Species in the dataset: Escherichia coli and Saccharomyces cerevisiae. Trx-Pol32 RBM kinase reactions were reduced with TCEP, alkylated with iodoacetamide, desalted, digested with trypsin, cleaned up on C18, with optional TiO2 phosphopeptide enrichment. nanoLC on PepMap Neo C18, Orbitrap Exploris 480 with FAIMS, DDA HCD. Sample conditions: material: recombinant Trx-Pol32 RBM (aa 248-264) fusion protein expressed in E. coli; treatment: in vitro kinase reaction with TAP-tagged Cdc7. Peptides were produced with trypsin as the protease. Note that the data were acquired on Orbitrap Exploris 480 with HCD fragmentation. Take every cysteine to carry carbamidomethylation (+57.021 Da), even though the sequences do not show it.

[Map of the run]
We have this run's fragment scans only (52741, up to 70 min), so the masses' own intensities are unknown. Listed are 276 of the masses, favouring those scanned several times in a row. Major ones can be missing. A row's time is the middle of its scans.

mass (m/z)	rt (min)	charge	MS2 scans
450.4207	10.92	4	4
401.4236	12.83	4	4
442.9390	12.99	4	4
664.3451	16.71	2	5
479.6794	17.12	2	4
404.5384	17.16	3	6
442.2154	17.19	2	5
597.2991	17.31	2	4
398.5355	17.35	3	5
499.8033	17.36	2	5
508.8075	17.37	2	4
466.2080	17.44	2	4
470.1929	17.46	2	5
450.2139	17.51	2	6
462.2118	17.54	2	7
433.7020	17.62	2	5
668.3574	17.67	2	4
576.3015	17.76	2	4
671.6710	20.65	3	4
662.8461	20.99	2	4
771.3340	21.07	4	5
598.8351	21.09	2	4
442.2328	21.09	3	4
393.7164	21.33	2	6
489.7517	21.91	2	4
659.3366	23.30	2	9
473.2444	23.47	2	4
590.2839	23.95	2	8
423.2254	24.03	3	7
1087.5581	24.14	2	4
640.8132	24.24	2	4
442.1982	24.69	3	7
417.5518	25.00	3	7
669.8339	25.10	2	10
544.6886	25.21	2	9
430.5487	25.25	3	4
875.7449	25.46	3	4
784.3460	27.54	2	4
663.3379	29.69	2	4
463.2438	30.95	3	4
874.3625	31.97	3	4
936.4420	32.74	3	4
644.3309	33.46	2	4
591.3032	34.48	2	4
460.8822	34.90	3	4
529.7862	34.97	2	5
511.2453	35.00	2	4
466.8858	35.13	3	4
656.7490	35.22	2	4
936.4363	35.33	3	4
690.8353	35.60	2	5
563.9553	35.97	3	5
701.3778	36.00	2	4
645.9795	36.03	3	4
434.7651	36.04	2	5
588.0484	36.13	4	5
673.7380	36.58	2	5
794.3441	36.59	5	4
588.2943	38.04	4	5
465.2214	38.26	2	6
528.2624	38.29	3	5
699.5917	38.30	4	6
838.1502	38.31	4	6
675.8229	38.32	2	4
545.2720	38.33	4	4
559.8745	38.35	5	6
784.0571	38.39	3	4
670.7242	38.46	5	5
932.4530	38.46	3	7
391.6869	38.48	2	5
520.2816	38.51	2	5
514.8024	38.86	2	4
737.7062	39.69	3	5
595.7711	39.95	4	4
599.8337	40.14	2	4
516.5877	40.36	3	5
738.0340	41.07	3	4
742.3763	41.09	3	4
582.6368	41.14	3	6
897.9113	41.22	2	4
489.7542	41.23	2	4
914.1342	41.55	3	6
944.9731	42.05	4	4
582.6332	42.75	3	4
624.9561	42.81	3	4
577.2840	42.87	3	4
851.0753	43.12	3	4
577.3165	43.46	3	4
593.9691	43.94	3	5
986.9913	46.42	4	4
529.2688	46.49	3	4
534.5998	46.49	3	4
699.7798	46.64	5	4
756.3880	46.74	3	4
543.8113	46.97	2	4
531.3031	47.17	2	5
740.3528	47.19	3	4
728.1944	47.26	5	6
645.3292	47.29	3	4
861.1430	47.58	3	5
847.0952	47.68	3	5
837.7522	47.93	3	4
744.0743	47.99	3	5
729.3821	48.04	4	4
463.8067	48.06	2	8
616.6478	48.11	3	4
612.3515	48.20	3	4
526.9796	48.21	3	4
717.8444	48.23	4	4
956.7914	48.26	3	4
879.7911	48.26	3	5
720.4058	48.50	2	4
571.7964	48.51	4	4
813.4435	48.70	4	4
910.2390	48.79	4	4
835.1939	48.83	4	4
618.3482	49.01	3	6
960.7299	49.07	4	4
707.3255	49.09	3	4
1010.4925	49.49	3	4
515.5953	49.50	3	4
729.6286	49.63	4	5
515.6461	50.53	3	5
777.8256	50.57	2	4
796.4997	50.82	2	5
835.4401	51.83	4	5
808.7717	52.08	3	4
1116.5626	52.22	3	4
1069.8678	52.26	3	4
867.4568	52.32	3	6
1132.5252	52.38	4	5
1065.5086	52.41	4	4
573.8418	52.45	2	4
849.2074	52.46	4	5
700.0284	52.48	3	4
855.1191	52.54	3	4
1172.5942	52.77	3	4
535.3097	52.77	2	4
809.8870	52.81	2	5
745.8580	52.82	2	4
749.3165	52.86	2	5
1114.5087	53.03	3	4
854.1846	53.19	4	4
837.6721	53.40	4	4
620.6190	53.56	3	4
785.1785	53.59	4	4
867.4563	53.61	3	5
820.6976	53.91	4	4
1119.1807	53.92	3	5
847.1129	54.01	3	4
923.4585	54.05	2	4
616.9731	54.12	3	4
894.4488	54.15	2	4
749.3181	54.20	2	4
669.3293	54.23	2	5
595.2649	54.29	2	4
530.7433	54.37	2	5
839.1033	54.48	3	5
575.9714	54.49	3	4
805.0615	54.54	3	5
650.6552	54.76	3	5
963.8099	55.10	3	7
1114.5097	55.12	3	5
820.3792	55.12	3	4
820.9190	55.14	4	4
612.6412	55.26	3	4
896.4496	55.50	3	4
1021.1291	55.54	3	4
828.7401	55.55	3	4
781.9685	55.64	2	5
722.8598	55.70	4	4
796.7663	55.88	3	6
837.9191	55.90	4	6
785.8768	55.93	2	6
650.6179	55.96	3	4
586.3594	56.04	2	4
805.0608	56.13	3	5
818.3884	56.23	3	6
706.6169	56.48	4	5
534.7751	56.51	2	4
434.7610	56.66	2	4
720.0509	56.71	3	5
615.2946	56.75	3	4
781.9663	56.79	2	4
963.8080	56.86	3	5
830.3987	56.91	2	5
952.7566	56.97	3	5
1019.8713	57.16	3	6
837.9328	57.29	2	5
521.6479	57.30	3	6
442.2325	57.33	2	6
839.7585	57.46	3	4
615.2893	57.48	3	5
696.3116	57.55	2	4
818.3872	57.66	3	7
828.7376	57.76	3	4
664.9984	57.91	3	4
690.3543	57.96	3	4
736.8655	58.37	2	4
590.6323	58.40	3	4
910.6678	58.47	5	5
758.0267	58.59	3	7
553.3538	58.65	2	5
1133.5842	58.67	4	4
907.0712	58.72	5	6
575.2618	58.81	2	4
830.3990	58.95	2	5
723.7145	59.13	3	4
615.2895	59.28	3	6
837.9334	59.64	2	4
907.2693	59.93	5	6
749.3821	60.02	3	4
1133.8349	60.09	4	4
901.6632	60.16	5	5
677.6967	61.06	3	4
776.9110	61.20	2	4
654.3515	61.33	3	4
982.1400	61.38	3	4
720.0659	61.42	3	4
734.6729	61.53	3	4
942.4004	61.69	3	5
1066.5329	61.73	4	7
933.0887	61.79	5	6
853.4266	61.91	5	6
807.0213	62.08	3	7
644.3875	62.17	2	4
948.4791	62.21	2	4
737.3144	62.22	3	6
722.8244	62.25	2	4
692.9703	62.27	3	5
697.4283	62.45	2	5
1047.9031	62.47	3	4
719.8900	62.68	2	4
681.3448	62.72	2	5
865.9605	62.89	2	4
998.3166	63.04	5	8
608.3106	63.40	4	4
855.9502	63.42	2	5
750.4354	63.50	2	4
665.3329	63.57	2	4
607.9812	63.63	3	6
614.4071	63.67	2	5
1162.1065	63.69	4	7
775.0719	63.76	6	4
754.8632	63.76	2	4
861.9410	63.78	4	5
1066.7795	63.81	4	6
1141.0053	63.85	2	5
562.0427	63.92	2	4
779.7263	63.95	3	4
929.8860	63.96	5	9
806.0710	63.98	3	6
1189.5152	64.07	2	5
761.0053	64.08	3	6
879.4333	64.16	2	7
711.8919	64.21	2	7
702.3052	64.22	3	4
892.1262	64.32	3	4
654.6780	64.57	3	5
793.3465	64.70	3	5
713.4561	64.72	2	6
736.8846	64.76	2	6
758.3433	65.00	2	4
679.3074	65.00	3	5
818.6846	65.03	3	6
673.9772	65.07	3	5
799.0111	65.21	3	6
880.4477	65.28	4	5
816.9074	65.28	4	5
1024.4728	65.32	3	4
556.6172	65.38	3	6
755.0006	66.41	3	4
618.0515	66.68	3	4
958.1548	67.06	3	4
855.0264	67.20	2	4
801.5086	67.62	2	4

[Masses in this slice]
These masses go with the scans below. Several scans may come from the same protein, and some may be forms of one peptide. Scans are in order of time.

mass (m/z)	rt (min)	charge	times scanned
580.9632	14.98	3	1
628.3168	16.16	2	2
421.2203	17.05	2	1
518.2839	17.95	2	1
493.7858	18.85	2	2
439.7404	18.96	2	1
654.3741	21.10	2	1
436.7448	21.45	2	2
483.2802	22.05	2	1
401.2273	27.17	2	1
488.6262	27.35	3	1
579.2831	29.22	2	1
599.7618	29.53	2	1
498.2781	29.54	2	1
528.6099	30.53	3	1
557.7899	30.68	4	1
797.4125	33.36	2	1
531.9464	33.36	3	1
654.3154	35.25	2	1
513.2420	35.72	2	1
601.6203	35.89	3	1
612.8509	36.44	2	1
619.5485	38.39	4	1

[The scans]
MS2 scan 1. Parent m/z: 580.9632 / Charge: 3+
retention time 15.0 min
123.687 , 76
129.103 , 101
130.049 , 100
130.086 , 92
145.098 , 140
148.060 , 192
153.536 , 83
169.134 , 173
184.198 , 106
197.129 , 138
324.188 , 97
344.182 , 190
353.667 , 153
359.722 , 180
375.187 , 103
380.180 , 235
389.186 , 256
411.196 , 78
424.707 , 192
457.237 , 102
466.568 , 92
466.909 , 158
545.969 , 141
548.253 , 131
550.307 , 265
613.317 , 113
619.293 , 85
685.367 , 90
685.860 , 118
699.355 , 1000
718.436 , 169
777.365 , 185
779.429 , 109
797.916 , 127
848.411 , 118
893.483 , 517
Interpretation: TATHHASAAPARPQPVE (0.99)
Protein: Ribonuclease E (rne, P21513)
Annotation:
699.355 → b14²⁺
893.483 → y8
550.307 → internal PARPQ
389.186 → b8²⁺
380.180 → b8-H2O²⁺
148.060 → y1
424.707 → b9²⁺
344.182 → y3
777.365 → b8
169.134 → internal PV-CO
353.667 → b7²⁺
145.098 → a2
197.129 → internal PV
548.253 → b5
130.049 → y1-H2O
619.293 → b6
411.196 → b4

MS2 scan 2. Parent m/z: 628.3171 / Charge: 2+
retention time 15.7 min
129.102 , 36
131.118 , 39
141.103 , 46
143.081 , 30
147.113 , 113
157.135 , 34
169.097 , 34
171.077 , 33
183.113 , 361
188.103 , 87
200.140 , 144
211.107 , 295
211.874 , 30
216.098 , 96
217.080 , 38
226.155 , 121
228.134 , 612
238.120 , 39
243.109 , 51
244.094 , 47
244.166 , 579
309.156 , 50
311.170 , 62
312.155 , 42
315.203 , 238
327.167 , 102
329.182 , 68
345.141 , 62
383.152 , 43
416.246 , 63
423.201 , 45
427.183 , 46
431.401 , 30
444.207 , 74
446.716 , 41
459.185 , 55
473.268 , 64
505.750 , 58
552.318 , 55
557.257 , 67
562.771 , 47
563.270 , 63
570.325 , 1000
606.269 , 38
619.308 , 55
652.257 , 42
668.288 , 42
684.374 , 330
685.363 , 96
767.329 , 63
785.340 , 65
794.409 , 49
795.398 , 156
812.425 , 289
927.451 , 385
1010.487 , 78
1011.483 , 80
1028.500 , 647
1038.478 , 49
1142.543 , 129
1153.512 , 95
Interpretation: LNTDQNPGTAPK (0.75)
Annotation:
570.325 → y6
1028.500 → y10
228.134 → b2
244.166 → y2
927.451 → y9
684.374 → y7
211.107 → b2-NH3
812.425 → y8
315.203 → y3
795.398 → y8-NH3
200.140 → a2
1142.543 → y11
226.155 → y2-H2O
147.113 → y1
327.167 → internal PGTA
216.098 → internal NT
188.103 → internal NT-CO
1011.483 → y10-NH3
1010.487 → y10-H2O
444.207 → b4
329.182 → b3
473.268 → y5
416.246 → y4
563.270 → y11-H2O²⁺ 13C
345.141 → internal TDQ
311.170 → b3-H2O
505.750 → y10-H2O²⁺
459.185 → internal NTDQ
552.318 → y6-H2O
619.308 → precursor-H2O²⁺
243.109 → internal QN
794.409 → y8-H2O
562.771 → y11-H2O²⁺
244.094 → internal DQ
141.103 → internal AP-CO
427.183 → b4-NH3
312.155 → b3-NH3
217.080 → internal TD
129.102 → y1-H2O
169.097 → internal AP

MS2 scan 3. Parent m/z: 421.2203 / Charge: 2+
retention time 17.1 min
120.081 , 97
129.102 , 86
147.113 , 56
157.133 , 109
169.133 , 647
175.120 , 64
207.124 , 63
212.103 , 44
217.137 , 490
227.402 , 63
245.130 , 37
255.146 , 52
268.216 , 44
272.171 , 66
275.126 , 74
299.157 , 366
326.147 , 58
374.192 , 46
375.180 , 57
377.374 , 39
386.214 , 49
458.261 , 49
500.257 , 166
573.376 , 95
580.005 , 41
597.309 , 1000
Interpretation: LMPNNPR (0.99)
Protein: Ribonuclease E (rne, P21513)
Annotation:
597.309 → y5
217.137 → a2
299.157 → y5²⁺
500.257 → y4
272.171 → y2
175.120 → y1
326.147 → internal PNN
255.146 → y2-NH3
386.214 → y3
212.103 → internal PN
245.130 → b2

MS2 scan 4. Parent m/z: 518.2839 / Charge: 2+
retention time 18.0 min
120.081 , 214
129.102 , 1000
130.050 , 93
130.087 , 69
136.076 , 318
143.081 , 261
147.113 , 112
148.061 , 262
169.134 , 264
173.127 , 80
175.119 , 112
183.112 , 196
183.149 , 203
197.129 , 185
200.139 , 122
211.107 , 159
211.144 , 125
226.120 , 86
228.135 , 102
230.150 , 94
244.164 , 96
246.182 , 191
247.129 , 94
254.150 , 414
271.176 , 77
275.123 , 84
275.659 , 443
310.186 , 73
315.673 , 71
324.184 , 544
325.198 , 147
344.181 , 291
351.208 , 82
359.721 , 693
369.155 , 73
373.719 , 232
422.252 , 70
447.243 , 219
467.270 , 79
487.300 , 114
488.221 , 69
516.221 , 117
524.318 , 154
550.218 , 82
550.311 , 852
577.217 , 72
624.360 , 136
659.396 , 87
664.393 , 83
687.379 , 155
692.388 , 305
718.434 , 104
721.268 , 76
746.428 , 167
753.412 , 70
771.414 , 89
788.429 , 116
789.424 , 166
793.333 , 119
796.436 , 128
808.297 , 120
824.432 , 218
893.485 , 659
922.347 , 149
Against scan 1, this peptide measures about 705.31 Da lighter. Shared peaks include that scan's y1, y3 and y8.
Interpretation: AAPARPQPVE (0.99)
Protein: Ribonuclease E (rne, P21513)
Annotation:
550.311 → internal PARPQ
893.485 → y8
692.388 → b7
344.181 → y3
148.061 → y1
143.081 → b2
447.243 → y8²⁺
789.424 → b8
325.198 → internal PAR
796.436 → y7
247.129 → y2
130.050 → y1-H2O
771.414 → b8-H2O
664.393 → a7
467.270 → b5
422.252 → internal PARP

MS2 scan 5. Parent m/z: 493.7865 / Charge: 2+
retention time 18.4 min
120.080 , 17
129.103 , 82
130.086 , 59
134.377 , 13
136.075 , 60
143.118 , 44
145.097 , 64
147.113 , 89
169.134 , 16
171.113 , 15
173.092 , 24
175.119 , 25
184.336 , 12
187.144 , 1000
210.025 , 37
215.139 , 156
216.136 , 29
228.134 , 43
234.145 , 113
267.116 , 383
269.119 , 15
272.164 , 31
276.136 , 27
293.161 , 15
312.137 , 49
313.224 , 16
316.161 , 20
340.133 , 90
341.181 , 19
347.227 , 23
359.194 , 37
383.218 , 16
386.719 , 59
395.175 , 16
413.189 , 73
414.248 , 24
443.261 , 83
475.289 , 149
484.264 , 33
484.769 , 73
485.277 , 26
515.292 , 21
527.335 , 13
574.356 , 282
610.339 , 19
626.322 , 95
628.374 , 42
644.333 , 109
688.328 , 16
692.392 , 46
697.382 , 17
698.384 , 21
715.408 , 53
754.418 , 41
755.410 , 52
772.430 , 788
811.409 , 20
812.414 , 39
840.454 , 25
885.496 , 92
Interpretation: TLGSLRPDK (0.99)
Protein: Guanosine-3',5'-bis(diphosphate) 3'-pyrophosphohydrolase (spoT, P0AG25)
Annotation:
187.144 → a2
772.430 → y7
215.139 → b2
147.113 → y1
443.261 → y8²⁺
129.103 → y1-H2O
130.086 → y1-NH3
386.719 → y7²⁺
715.408 → y6
755.410 → y7-NH3
143.118 → internal LG-CO
628.374 → b6
754.418 → y7-H2O
359.194 → b4
272.164 → b3
485.277 → precursor-NH3²⁺
840.454 → b8
414.248 → internal GSLR
515.292 → y4
698.384 → y6-NH3
341.181 → b4-H2O
171.113 → internal LG

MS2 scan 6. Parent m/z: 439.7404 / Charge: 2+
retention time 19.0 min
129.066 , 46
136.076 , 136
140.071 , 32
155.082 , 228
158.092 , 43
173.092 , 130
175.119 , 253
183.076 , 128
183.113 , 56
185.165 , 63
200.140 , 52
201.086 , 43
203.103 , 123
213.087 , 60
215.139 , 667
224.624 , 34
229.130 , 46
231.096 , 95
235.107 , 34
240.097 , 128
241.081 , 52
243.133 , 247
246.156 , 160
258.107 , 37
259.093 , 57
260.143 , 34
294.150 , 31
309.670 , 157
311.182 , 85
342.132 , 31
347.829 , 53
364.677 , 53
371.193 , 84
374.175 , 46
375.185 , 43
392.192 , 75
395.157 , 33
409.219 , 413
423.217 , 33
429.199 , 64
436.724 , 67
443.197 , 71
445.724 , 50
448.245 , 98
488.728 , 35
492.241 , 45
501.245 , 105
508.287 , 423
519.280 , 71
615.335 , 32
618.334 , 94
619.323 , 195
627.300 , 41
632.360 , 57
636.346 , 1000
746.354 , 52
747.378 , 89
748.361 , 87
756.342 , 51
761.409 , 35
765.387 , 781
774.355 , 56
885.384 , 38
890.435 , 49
Interpretation: IEQVYAR (0.99)
Protein: Isoaspartyl dipeptidase (iadA, P39377)
Annotation:
636.346 → y5
765.387 → y6
215.139 → a2
508.287 → y4
409.219 → y3
175.119 → y1
243.133 → b2
619.323 → y5-NH3
246.156 → y2
136.076 → imm. Y
240.097 → internal EQ-H2O
747.378 → y6-H2O
748.361 → y6-NH3
371.193 → b3
392.192 → y3-NH3
229.130 → y2-NH3
158.092 → y1-NH3
258.107 → internal EQ
235.107 → internal YA

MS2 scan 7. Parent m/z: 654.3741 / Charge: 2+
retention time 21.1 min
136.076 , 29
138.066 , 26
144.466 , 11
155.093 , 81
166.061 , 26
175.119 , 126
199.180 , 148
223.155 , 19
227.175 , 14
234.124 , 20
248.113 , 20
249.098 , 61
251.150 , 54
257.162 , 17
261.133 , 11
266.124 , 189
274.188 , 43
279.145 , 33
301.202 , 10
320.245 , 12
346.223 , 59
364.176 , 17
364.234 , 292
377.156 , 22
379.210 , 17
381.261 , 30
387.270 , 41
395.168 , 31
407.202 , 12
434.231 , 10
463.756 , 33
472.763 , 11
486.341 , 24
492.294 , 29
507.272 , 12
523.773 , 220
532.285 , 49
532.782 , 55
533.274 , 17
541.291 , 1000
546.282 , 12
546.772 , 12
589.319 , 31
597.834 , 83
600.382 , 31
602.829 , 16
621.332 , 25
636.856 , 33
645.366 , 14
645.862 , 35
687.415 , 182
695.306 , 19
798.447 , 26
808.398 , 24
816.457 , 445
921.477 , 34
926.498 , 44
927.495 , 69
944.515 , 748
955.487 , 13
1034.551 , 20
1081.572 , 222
Interpretation: LIHQESNVIVR (0.99)
Protein: Ribonuclease E (rne, P21513)
Annotation:
541.291 → y9²⁺
944.515 → y8
816.457 → y7
364.234 → b3
1081.572 → y9
266.124 → internal HQ
687.415 → y6
199.180 → a2
175.119 → y1
597.834 → y10²⁺
927.495 → y8-NH3
346.223 → b3-H2O
532.782 → y9-NH3²⁺
251.150 → internal IH
532.285 → y9-H2O²⁺
926.498 → y8-H2O
274.188 → y2
387.270 → y3
645.862 → precursor-NH3²⁺
921.477 → b8
463.756 → y8-H2O²⁺
589.319 → y10-NH3²⁺
600.382 → y5
395.168 → internal HQE
492.294 → b4
798.447 → y7-H2O
621.332 → b5
486.341 → y4
377.156 → internal HQE-H2O
223.155 → internal IH-CO
257.162 → y2-NH3
379.210 → internal IHQ
227.175 → b2
645.366 → precursor-H2O²⁺
472.763 → y8²⁺

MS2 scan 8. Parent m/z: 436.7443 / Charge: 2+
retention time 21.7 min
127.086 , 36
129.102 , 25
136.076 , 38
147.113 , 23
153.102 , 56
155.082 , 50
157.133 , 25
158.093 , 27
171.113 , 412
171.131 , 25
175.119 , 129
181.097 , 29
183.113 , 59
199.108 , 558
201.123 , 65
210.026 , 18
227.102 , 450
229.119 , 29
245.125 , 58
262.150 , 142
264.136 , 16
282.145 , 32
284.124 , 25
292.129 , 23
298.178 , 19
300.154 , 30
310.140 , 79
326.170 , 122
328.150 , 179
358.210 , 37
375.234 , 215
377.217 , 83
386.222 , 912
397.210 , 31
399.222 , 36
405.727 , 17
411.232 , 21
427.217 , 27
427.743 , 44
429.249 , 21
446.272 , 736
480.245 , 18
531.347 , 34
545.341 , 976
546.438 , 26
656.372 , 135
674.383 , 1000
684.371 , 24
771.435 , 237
Interpretation: TPEVALSR (0.99)
Protein: Isoaspartyl dipeptidase (iadA, P39377)
Annotation:
674.383 → y6
545.341 → y5
386.222 → y7²⁺
446.272 → y4
199.108 → b2
227.102 → internal PE
171.113 → a2
771.435 → y7
375.234 → y3
328.150 → b3
262.150 → y2
656.372 → y6-H2O
175.119 → y1
326.170 → internal PEV
377.217 → y7-H2O²⁺
310.140 → b3-H2O
201.123 → internal LS
183.113 → internal LS-H2O
245.125 → y2-NH3
427.743 → precursor-H2O²⁺
358.210 → y3-NH3
399.222 → a4
397.210 → internal PEVA
300.154 → a3
181.097 → b2-H2O
229.119 → internal EV
158.093 → y1-NH3
427.217 → b4
429.249 → y4-NH3
480.245 → b5-H2O

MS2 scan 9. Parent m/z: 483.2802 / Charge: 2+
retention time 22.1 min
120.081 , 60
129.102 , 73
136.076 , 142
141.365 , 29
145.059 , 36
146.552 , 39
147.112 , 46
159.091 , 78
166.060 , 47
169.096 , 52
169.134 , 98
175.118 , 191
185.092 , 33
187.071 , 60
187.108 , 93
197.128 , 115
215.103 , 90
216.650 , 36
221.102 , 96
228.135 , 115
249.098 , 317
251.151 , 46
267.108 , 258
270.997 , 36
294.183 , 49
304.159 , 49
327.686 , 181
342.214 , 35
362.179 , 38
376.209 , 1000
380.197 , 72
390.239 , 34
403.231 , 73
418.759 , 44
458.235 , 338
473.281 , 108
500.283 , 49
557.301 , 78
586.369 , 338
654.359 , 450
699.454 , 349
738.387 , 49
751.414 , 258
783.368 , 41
Interpretation: EHIINLAR (0.99)
Protein: tRNA sulfurtransferase (thiI, Q8XE74)
Annotation:
699.454 → y6
586.369 → y5
249.098 → b2-H2O
267.108 → b2
175.118 → y1
473.281 → y4
380.197 → b3
304.159 → b5²⁺
418.759 → y7²⁺
362.179 → b3-H2O
342.214 → y3-NH3

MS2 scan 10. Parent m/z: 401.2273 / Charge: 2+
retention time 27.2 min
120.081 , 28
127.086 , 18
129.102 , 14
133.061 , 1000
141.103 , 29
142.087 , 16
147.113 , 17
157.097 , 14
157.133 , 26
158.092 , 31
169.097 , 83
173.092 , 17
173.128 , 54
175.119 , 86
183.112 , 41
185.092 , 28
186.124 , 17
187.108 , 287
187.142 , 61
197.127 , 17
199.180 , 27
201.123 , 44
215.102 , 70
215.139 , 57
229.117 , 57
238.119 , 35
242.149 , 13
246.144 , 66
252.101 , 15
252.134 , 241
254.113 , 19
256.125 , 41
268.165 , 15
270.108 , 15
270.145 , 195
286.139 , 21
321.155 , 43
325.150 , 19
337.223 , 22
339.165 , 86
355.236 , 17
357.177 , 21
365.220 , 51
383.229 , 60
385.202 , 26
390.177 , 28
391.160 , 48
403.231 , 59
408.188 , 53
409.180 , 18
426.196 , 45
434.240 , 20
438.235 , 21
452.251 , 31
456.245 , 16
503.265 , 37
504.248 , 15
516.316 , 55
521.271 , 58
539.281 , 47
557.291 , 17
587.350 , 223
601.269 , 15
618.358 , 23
Interpretation: DVAIIDR (0.85)
Protein: Isoaspartyl dipeptidase (iadA, P39377)
Annotation:
187.108 → a2
587.350 → y5
175.119 → y1
215.102 → b2
403.231 → y3
516.316 → y4
158.092 → y1-NH3
286.139 → b3

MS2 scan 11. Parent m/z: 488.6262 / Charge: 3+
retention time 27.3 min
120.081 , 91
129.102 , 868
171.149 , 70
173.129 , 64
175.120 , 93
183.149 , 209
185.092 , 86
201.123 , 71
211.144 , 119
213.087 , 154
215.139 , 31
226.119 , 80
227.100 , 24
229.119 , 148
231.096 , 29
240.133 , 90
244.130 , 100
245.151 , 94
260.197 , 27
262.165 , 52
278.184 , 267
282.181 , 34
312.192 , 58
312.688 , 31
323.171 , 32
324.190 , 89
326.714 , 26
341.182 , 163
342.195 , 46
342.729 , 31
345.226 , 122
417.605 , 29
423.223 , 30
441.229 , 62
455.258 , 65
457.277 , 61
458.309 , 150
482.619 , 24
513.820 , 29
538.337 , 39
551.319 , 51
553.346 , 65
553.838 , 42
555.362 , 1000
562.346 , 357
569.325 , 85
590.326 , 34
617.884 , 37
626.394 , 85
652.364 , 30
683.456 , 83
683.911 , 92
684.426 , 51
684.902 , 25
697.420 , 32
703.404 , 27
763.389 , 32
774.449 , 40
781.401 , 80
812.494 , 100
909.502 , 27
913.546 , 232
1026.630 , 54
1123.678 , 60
Interpretation: PDKPITEKPLAVR (0.99)
Protein: Large ribosomal subunit protein uL16 (rplP, P0ADY9)
Annotation:
555.362 → y5
562.346 → y10²⁺
278.184 → y5²⁺
913.546 → y8
183.149 → internal PI-CO
341.182 → b3
213.087 → b2
458.309 → y4
345.226 → y3
211.144 → internal PI
244.130 → internal DK
812.494 → y7
175.120 → y1
683.911 → y12²⁺
185.092 → a2
626.394 → y11²⁺
683.456 → y6
781.401 → b7
553.346 → y10-H2O²⁺
455.258 → b8²⁺
457.277 → y8²⁺
1123.678 → y10
312.192 → internal PIT
1026.630 → y9
551.319 → b5
553.838 → y10-NH3²⁺
538.337 → y5-NH3
617.884 → y11-NH3²⁺
282.181 → internal PLA
323.171 → b3-H2O
215.139 → internal IT
652.364 → b6
231.096 → internal TE
513.820 → y9²⁺
909.502 → b8
482.619 → precursor-H2O³⁺

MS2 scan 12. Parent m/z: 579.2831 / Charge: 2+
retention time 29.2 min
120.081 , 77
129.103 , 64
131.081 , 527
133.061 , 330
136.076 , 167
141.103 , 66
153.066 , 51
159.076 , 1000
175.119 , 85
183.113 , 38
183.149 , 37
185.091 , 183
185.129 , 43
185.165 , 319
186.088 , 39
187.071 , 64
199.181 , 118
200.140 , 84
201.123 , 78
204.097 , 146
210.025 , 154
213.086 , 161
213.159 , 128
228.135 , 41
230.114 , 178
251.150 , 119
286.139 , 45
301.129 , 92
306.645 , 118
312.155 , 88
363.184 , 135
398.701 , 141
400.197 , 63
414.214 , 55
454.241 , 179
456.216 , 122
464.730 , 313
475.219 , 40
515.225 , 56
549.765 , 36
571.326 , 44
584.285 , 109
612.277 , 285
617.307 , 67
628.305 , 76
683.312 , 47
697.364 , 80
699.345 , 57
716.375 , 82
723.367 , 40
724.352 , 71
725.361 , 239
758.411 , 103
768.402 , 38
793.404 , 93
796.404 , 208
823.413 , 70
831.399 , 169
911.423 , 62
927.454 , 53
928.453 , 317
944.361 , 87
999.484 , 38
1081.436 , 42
Interpretation: SAAPDVYHLAN (0.99)
Protein: Isoaspartyl dipeptidase (iadA, P39377)
Annotation:
159.076 → b2
131.081 → a2
133.061 → y1
928.453 → y8
464.730 → y8²⁺
612.277 → internal PDVYH
725.361 → internal PDVYHL
185.091 → internal PD-CO
454.241 → y4
230.114 → b3
831.399 → y7
136.076 → imm. Y
213.086 → internal PD
204.097 → y2
456.216 → y8-NH3²⁺
251.150 → internal HL
301.129 → internal YH
312.155 → internal PDV
716.375 → y6
617.307 → y5
187.071 → y2-NH3
400.197 → internal VYH
911.423 → y8-NH3
699.345 → y6-NH3
515.225 → internal DVYH
414.214 → internal YHL
185.129 → internal LA
475.219 → internal PDVY
186.088 → y2-H2O
999.484 → y9

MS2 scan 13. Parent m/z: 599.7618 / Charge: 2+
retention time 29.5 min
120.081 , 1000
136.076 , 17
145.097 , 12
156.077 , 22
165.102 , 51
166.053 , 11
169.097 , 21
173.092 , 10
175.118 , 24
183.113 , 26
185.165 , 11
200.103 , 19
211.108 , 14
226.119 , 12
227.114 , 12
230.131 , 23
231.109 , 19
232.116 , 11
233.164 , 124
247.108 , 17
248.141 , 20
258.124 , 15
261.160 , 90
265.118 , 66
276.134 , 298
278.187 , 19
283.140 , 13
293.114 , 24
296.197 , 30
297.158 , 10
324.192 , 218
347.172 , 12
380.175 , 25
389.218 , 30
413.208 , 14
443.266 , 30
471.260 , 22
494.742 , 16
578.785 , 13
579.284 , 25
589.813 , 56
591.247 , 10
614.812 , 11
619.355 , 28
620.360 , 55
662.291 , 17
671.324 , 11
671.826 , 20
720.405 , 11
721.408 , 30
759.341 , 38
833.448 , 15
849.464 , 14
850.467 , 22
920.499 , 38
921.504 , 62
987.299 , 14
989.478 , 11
Interpretation: EYFPANYSAH (0.65)
Protein: Ribonuclease E (rne, P21513), if the peptide is right
Annotation:
120.081 → imm. F
265.118 → a2
759.341 → y7
380.175 → y7²⁺
293.114 → b2
156.077 → y1
169.097 → internal PA
662.291 → y6
136.076 → imm. Y
283.140 → internal PAN
227.114 → y2
591.247 → y5

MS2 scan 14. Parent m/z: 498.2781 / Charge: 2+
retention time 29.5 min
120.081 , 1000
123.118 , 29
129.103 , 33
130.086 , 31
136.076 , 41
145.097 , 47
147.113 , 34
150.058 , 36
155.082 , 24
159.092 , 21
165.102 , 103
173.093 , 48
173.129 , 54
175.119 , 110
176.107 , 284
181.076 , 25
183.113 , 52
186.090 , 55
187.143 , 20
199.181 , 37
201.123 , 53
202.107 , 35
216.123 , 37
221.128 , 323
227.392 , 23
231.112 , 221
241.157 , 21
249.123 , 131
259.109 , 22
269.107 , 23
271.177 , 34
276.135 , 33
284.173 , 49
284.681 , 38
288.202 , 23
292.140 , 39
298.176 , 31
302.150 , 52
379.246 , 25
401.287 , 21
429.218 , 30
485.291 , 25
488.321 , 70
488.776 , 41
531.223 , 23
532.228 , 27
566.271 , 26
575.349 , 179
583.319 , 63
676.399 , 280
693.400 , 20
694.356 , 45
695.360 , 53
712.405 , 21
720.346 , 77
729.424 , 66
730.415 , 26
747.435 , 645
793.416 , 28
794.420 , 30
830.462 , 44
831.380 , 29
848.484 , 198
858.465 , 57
Interpretation: FTATSSLLR (0.99)
Protein: Medium/long-chain acyl-CoA thioesterase YigI (yigI, P0ADP2)
Annotation:
120.081 → imm. F
747.435 → y7
221.128 → a2
676.399 → y6
231.112 → b2-H2O
848.484 → y8
575.349 → y5
249.123 → b2
175.119 → y1
488.321 → y4
729.424 → y7-H2O
173.129 → internal SL-CO
201.123 → internal SL
302.150 → b3-H2O
183.113 → internal SL-H2O
173.093 → internal TA
145.097 → internal TA-CO
271.177 → y2-NH3
730.415 → y7-NH3
155.082 → internal TA-H2O
288.202 → y2
401.287 → y3

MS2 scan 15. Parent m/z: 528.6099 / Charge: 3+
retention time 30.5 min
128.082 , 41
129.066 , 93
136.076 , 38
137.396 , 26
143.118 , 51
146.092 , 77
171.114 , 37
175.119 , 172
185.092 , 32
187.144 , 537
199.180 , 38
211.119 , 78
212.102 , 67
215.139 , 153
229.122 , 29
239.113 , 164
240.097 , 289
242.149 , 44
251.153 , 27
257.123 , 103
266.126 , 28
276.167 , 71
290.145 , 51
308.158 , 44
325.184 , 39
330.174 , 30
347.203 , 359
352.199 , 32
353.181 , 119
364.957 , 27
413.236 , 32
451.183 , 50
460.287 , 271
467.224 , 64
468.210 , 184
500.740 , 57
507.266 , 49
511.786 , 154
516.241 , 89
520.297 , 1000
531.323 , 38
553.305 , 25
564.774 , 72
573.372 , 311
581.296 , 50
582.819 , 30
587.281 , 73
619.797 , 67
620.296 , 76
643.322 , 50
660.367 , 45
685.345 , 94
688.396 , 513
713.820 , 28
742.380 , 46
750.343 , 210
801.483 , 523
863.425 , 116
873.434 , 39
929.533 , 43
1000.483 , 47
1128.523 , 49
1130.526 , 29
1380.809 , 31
Interpretation: TLLQGAHLYAPEDR (0.99)
Protein: Isoaspartyl dipeptidase (iadA, P39377)
Annotation:
187.144 → a2
750.343 → y6
175.119 → y1
215.139 → b2
863.425 → y7
257.123 → internal QGA
685.345 → y12²⁺
516.241 → y4
620.296 → y11-NH3²⁺
587.281 → y5
564.774 → y10²⁺
619.797 → y11-H2O²⁺
500.740 → y8²⁺
290.145 → y2
1000.483 → y8
136.076 → imm. Y
352.199 → b7-H2O²⁺
266.126 → internal GAH

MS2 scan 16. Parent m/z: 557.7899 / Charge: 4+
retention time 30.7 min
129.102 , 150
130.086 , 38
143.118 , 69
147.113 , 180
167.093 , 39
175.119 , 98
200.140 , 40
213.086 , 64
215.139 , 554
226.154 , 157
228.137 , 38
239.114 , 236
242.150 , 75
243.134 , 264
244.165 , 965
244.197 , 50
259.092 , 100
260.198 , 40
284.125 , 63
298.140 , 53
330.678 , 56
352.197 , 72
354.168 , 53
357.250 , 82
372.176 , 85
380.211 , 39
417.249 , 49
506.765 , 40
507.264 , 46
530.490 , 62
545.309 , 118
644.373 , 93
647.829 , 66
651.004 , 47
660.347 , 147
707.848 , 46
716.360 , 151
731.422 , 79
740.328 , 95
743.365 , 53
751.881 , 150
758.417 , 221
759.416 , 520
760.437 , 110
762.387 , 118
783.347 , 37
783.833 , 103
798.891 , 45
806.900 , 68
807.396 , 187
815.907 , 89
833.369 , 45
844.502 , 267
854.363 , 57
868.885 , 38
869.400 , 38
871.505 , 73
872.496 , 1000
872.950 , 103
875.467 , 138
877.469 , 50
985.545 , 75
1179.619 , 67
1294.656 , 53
Interpretation: LEEIIQAHDGHNLNVQLER (0.99)
Protein: Energy-dependent translational throttle protein EttA (ettA, P0A9W4)
Annotation:
215.139 → a2
243.134 → b2
758.417 → y6
807.396 → y14-NH3²⁺
716.360 → y12²⁺
751.881 → y13²⁺
545.309 → y4
175.119 → y1
644.373 → y5
815.907 → y14²⁺
372.176 → b3
985.545 → y8
871.505 → y7
806.900 → y14-H2O²⁺
1179.619 → y10
647.829 → y11²⁺
354.168 → b3-H2O
743.365 → y13-NH3²⁺
1294.656 → y11
417.249 → y3
707.848 → y12-NH3²⁺

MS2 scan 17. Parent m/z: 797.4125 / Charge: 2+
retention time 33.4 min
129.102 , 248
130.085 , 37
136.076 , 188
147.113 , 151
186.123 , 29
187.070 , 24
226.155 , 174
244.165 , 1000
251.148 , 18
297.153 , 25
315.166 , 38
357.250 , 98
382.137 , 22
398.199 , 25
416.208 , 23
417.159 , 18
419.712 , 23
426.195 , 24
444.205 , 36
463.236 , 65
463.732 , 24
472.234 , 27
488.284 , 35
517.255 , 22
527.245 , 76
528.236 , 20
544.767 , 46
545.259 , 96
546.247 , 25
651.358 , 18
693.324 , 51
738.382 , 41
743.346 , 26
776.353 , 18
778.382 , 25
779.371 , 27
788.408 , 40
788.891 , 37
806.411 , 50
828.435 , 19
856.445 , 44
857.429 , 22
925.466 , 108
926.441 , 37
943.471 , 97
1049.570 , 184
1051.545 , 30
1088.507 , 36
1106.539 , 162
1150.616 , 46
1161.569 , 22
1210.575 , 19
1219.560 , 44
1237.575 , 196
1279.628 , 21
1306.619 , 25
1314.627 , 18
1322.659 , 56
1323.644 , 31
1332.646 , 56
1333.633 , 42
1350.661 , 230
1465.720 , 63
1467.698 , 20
Interpretation: KGEETPTLSYMLPK (0.99)
Protein: Ribonuclease E (rne, P21513)
Annotation:
244.165 → y2
129.102 → y1-H2O
1350.661 → b12
1237.575 → b11
136.076 → imm. Y
1049.570 → y9
226.155 → y2-H2O
1106.539 → b10
147.113 → y1
925.466 → b9-H2O
357.250 → y3
943.471 → b9
545.259 → b5
527.245 → b5-H2O
463.236 → b9-H2O²⁺
1465.720 → y13
1332.646 → b12-H2O
1322.659 → a12
693.324 → internal PTLSYM
1150.616 → y10
544.767 → b10-H2O²⁺
1219.560 → b11-H2O
856.445 → b8
1333.633 → b12-NH3
738.382 → y6
788.408 → precursor-H2O²⁺
315.166 → b3
926.441 → b9-NH3
788.891 → precursor-NH3²⁺
130.085 → y1-NH3
444.205 → b4
1088.507 → b10-H2O
488.284 → y4
186.123 → b2
472.234 → b9²⁺
743.346 → b7
297.153 → b3-H2O
426.195 → b4-H2O
463.732 → b9-NH3²⁺
187.070 → internal GE
419.712 → b8-H2O²⁺
528.236 → b5-NH3
417.159 → internal GEET
651.358 → y5

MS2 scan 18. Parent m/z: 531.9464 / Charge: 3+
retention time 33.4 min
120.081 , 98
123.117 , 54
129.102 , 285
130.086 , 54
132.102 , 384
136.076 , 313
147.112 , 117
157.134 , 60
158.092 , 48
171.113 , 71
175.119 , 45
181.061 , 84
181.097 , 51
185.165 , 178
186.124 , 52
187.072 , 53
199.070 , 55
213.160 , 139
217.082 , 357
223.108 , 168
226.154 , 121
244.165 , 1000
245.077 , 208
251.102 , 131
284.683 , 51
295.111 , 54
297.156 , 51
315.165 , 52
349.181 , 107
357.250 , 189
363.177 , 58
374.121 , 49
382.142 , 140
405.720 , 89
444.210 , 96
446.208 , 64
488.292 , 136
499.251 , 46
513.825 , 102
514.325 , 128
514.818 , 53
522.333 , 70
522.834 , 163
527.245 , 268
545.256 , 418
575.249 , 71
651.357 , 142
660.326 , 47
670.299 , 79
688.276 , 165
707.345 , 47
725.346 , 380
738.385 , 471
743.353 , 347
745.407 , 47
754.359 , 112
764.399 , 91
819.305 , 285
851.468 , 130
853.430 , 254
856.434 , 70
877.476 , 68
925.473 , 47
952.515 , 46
Same neutral mass as scan 17, in a different charge state and at about the same time. The peaks in common include that scan's b7, b8, y1, y2, y3, y4, y5 and y6.
Interpretation: KGEETPTLSYMLPK (0.99)
Protein: Ribonuclease E (rne, P21513)
Annotation:
244.165 → y2
738.385 → y6
545.256 → b5
725.346 → b7-H2O
743.353 → b7
136.076 → imm. Y
129.102 → y1-H2O
527.245 → b5-H2O
357.250 → y3
223.108 → internal SY-CO
651.357 → y5
382.142 → internal SYM
488.292 → y4
251.102 → internal SY
851.468 → y7
226.154 → y2-H2O
147.112 → y1
444.210 → b4
856.434 → b8
363.177 → b7-H2O²⁺
130.086 → y1-NH3
295.111 → internal YM
187.072 → internal GE
315.165 → b3
186.124 → b2
297.156 → b3-H2O
925.473 → b9-H2O
952.515 → y8

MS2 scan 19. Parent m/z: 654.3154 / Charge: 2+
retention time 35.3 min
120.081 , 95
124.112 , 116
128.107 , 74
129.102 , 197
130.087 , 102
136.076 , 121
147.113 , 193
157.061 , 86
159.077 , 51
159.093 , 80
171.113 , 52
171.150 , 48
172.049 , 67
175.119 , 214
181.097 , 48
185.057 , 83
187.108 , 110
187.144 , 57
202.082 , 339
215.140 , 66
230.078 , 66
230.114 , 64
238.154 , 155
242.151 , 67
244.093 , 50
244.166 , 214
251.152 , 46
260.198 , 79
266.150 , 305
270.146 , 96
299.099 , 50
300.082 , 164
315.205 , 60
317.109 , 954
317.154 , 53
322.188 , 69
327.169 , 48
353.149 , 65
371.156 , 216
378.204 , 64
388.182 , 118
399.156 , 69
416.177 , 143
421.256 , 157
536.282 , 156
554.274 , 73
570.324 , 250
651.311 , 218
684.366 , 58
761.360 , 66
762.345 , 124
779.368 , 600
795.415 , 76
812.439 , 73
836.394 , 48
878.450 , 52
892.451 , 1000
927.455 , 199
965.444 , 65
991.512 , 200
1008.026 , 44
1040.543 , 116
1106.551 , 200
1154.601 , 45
Interpretation: SNDVIQDDVFR (0.99)
Protein: D-lactate dehydrogenase (ldhA, P52643)
Annotation:
892.451 → y7
317.109 → b3
779.368 → y6
202.082 → b2
651.311 → y5
175.119 → y1
991.512 → y8
1106.551 → y9
300.082 → b3-NH3
421.256 → y3
536.282 → y4
416.177 → b4
762.345 → y6-NH3
388.182 → a4
120.081 → imm. F
185.057 → b2-NH3
322.188 → y2
242.151 → internal IQ
230.078 → internal ND
761.360 → y6-H2O
317.154 → y5-H2O²⁺
299.099 → b3-H2O
244.093 → internal QD

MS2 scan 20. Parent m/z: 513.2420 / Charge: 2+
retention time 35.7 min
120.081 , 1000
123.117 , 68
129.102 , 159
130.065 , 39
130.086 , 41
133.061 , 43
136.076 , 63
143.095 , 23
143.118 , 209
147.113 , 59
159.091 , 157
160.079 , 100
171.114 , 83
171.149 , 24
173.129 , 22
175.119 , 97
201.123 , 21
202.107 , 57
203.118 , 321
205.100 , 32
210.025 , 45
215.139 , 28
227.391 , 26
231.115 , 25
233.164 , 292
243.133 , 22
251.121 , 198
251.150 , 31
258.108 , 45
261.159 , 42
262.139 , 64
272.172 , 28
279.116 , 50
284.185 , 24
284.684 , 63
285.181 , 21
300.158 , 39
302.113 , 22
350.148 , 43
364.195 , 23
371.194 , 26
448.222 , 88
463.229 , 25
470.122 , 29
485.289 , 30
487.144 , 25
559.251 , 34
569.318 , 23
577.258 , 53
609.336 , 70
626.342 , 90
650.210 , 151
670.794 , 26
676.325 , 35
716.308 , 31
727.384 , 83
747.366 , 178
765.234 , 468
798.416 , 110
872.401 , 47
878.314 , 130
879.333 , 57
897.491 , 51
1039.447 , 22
Interpretation: FMAVEWDK (0.99)
Protein: Guanosine-3',5'-bis(diphosphate) 3'-pyrophosphohydrolase (spoT, P0AG25)
Annotation:
120.081 → imm. F
251.121 → a2
747.366 → y6
129.102 → y1-H2O
159.091 → imm. W
448.222 → y3
262.139 → y2
147.113 → y1
577.258 → y4
279.116 → b2
350.148 → b3
130.086 → y1-NH3
676.325 → y5
559.251 → y4-H2O

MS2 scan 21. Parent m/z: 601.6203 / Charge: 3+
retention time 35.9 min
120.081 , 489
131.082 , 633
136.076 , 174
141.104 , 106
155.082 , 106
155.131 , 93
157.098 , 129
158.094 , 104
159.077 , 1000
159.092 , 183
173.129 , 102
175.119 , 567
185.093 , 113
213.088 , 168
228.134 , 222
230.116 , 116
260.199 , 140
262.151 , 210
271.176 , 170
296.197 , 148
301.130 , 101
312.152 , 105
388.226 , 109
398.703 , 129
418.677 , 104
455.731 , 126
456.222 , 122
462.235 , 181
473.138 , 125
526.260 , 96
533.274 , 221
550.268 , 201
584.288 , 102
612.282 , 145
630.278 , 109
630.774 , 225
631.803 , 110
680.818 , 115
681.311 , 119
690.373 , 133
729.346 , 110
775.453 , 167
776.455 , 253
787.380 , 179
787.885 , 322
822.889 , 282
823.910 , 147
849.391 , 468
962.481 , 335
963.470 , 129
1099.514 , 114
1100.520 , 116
Relative to scan 12, the neutral mass is about 645.29 Da heavier. Shared peaks include scan 12's b2 and b3. Shifted by that mass, divided by the ion's charge: scan 12's y2 to 849.391 (y8 here), y4 to 1099.514 (y10 here), y8²⁺ to 787.380 (y14²⁺ here).
Interpretation: SAAPDVYHLANMAAESR (0.99)
Protein: Isoaspartyl dipeptidase (iadA, P39377)
Annotation:
159.077 → b2
131.082 → a2
175.119 → y1
849.391 → y8
962.481 → y9
787.885 → y14²⁺ 13C
822.889 → y15²⁺
533.274 → y5
262.151 → y2
550.268 → y10²⁺
462.235 → y4
787.380 → y14²⁺
136.076 → imm. Y
213.088 → internal PD
612.282 → internal PDVYH
230.116 → b3
1100.520 → y10 13C
1099.514 → y10
185.093 → internal PD-CO
631.803 → y11²⁺
158.094 → y1-NH3
301.130 → internal YH

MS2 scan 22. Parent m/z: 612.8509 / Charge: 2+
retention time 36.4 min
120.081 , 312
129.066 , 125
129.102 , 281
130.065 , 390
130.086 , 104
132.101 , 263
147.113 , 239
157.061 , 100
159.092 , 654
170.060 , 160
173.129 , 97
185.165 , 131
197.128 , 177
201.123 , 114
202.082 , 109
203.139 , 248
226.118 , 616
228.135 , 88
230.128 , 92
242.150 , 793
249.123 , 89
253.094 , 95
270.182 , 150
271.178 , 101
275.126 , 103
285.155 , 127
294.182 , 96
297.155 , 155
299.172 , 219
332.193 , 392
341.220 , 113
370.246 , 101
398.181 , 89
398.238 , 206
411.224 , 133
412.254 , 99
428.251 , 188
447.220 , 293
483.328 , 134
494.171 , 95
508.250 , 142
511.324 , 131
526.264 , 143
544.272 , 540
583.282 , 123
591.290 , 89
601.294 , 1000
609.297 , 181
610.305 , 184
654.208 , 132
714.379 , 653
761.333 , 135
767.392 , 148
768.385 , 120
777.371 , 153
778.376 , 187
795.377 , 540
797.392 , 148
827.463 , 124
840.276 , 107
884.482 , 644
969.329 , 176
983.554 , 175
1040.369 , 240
Interpretation: GAIVGIIGPN(+0.98)GAGK (0.99)
Protein: Energy-dependent translational throttle protein EttA (ettA, P0A9W4)
Annotation:
601.294 → y7
242.150 → b3
714.379 → y8
884.482 → y10
544.272 → y6
332.193 → y4
447.220 → y5
129.102 → y1-H2O
147.113 → y1
398.238 → b5
983.554 → y11
270.182 → internal IVG
483.328 → a6
511.324 → b6
129.066 → b2
827.463 → y9
341.220 → b4
130.086 → y1-NH3
370.246 → a5

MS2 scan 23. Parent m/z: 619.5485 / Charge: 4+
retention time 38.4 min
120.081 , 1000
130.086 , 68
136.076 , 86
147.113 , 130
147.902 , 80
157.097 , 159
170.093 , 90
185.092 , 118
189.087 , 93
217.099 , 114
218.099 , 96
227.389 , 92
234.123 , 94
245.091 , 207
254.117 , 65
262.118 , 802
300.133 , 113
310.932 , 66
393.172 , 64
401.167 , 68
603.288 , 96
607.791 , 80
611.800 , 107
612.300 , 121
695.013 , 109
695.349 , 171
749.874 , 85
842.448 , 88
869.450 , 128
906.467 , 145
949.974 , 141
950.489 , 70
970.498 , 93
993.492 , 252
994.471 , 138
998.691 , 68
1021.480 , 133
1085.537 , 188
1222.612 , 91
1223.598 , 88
Interpretation: FNMPSSEAIYLHDTPNHNLFK (0.99)
Protein: Probable L,D-transpeptidase YcbB (ycbB, P22525)
Annotation:
120.081 → imm. F
262.118 → b2
993.492 → y17²⁺
245.091 → b2-NH3
1085.537 → y9
695.349 → y18³⁺ 13C
157.097 → internal PS-CO
906.467 → y15²⁺
949.974 → y16²⁺
147.113 → y1
869.450 → y7
612.300 → y10²⁺ 13C
185.092 → internal PS
695.013 → y18³⁺
611.800 → y10²⁺
603.288 → y10-NH3²⁺
234.123 → a2
970.498 → y8
1222.612 → y10
136.076 → imm. Y
749.874 → y12²⁺
401.167 → internal PSSE
130.086 → y1-NH3

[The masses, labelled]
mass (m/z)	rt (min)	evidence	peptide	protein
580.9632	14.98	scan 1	TATHHASAAPARPQPVE	rne
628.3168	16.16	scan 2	LNTDQNPGTAPK (uncertain)	-
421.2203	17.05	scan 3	LMPNNPR	rne
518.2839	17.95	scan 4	AAPARPQPVE	rne
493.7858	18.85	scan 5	TLGSLRPDK	spoT
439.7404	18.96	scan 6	IEQVYAR	iadA
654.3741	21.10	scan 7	LIHQESNVIVR	rne
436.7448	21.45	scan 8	TPEVALSR	iadA
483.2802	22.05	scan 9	EHIINLAR	thiI
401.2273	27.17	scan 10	DVAIIDR	iadA
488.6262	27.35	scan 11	PDKPITEKPLAVR	rplP
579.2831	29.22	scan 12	SAAPDVYHLAN	iadA
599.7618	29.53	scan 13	EYFPANYSAH (uncertain)	rne, if the peptide is right
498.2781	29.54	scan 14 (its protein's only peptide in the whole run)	FTATSSLLR	yigI (rests on one peptide)
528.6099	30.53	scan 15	TLLQGAHLYAPEDR	iadA
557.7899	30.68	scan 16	LEEIIQAHDGHNLNVQLER	ettA
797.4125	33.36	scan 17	KGEETPTLSYMLPK	rne
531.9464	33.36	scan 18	KGEETPTLSYMLPK	rne
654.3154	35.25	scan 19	SNDVIQDDVFR	ldhA
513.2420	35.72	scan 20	FMAVEWDK	spoT
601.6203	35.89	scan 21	SAAPDVYHLANMAAESR	iadA
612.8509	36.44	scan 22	GAIVGIIGPN(+0.98)GAGK	ettA
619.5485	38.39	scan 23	FNMPSSEAIYLHDTPNHNLFK	ycbB

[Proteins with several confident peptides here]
- Scans 1, 3, 4, 7, 17 and 18: 5 peptides of Ribonuclease E (rne, P21513). These scans cover residues 129-135, 206-216, 491-504 and 1045-1061 of its 1061 residues. Scan 13 may belong here too.
- Scans 5 and 20: 2 peptides of Guanosine-3',5'-bis(diphosphate) 3'-pyrophosphohydrolase (spoT, P0AG25). These scans cover residues 146-154 and 612-619 of its 702 residues.
- Scans 6, 8, 10, 12, 15 and 21: 6 peptides of Isoaspartyl dipeptidase (iadA, P39377). These scans cover residues 10-23, 84-91, 151-157, 170-186 and 365-371 of its 390 residues.
- Scans 16 and 22: 2 peptides of Energy-dependent translational throttle protein EttA (ettA, P0A9W4). These scans cover residues 128-146 and 349-362 of its 555 residues.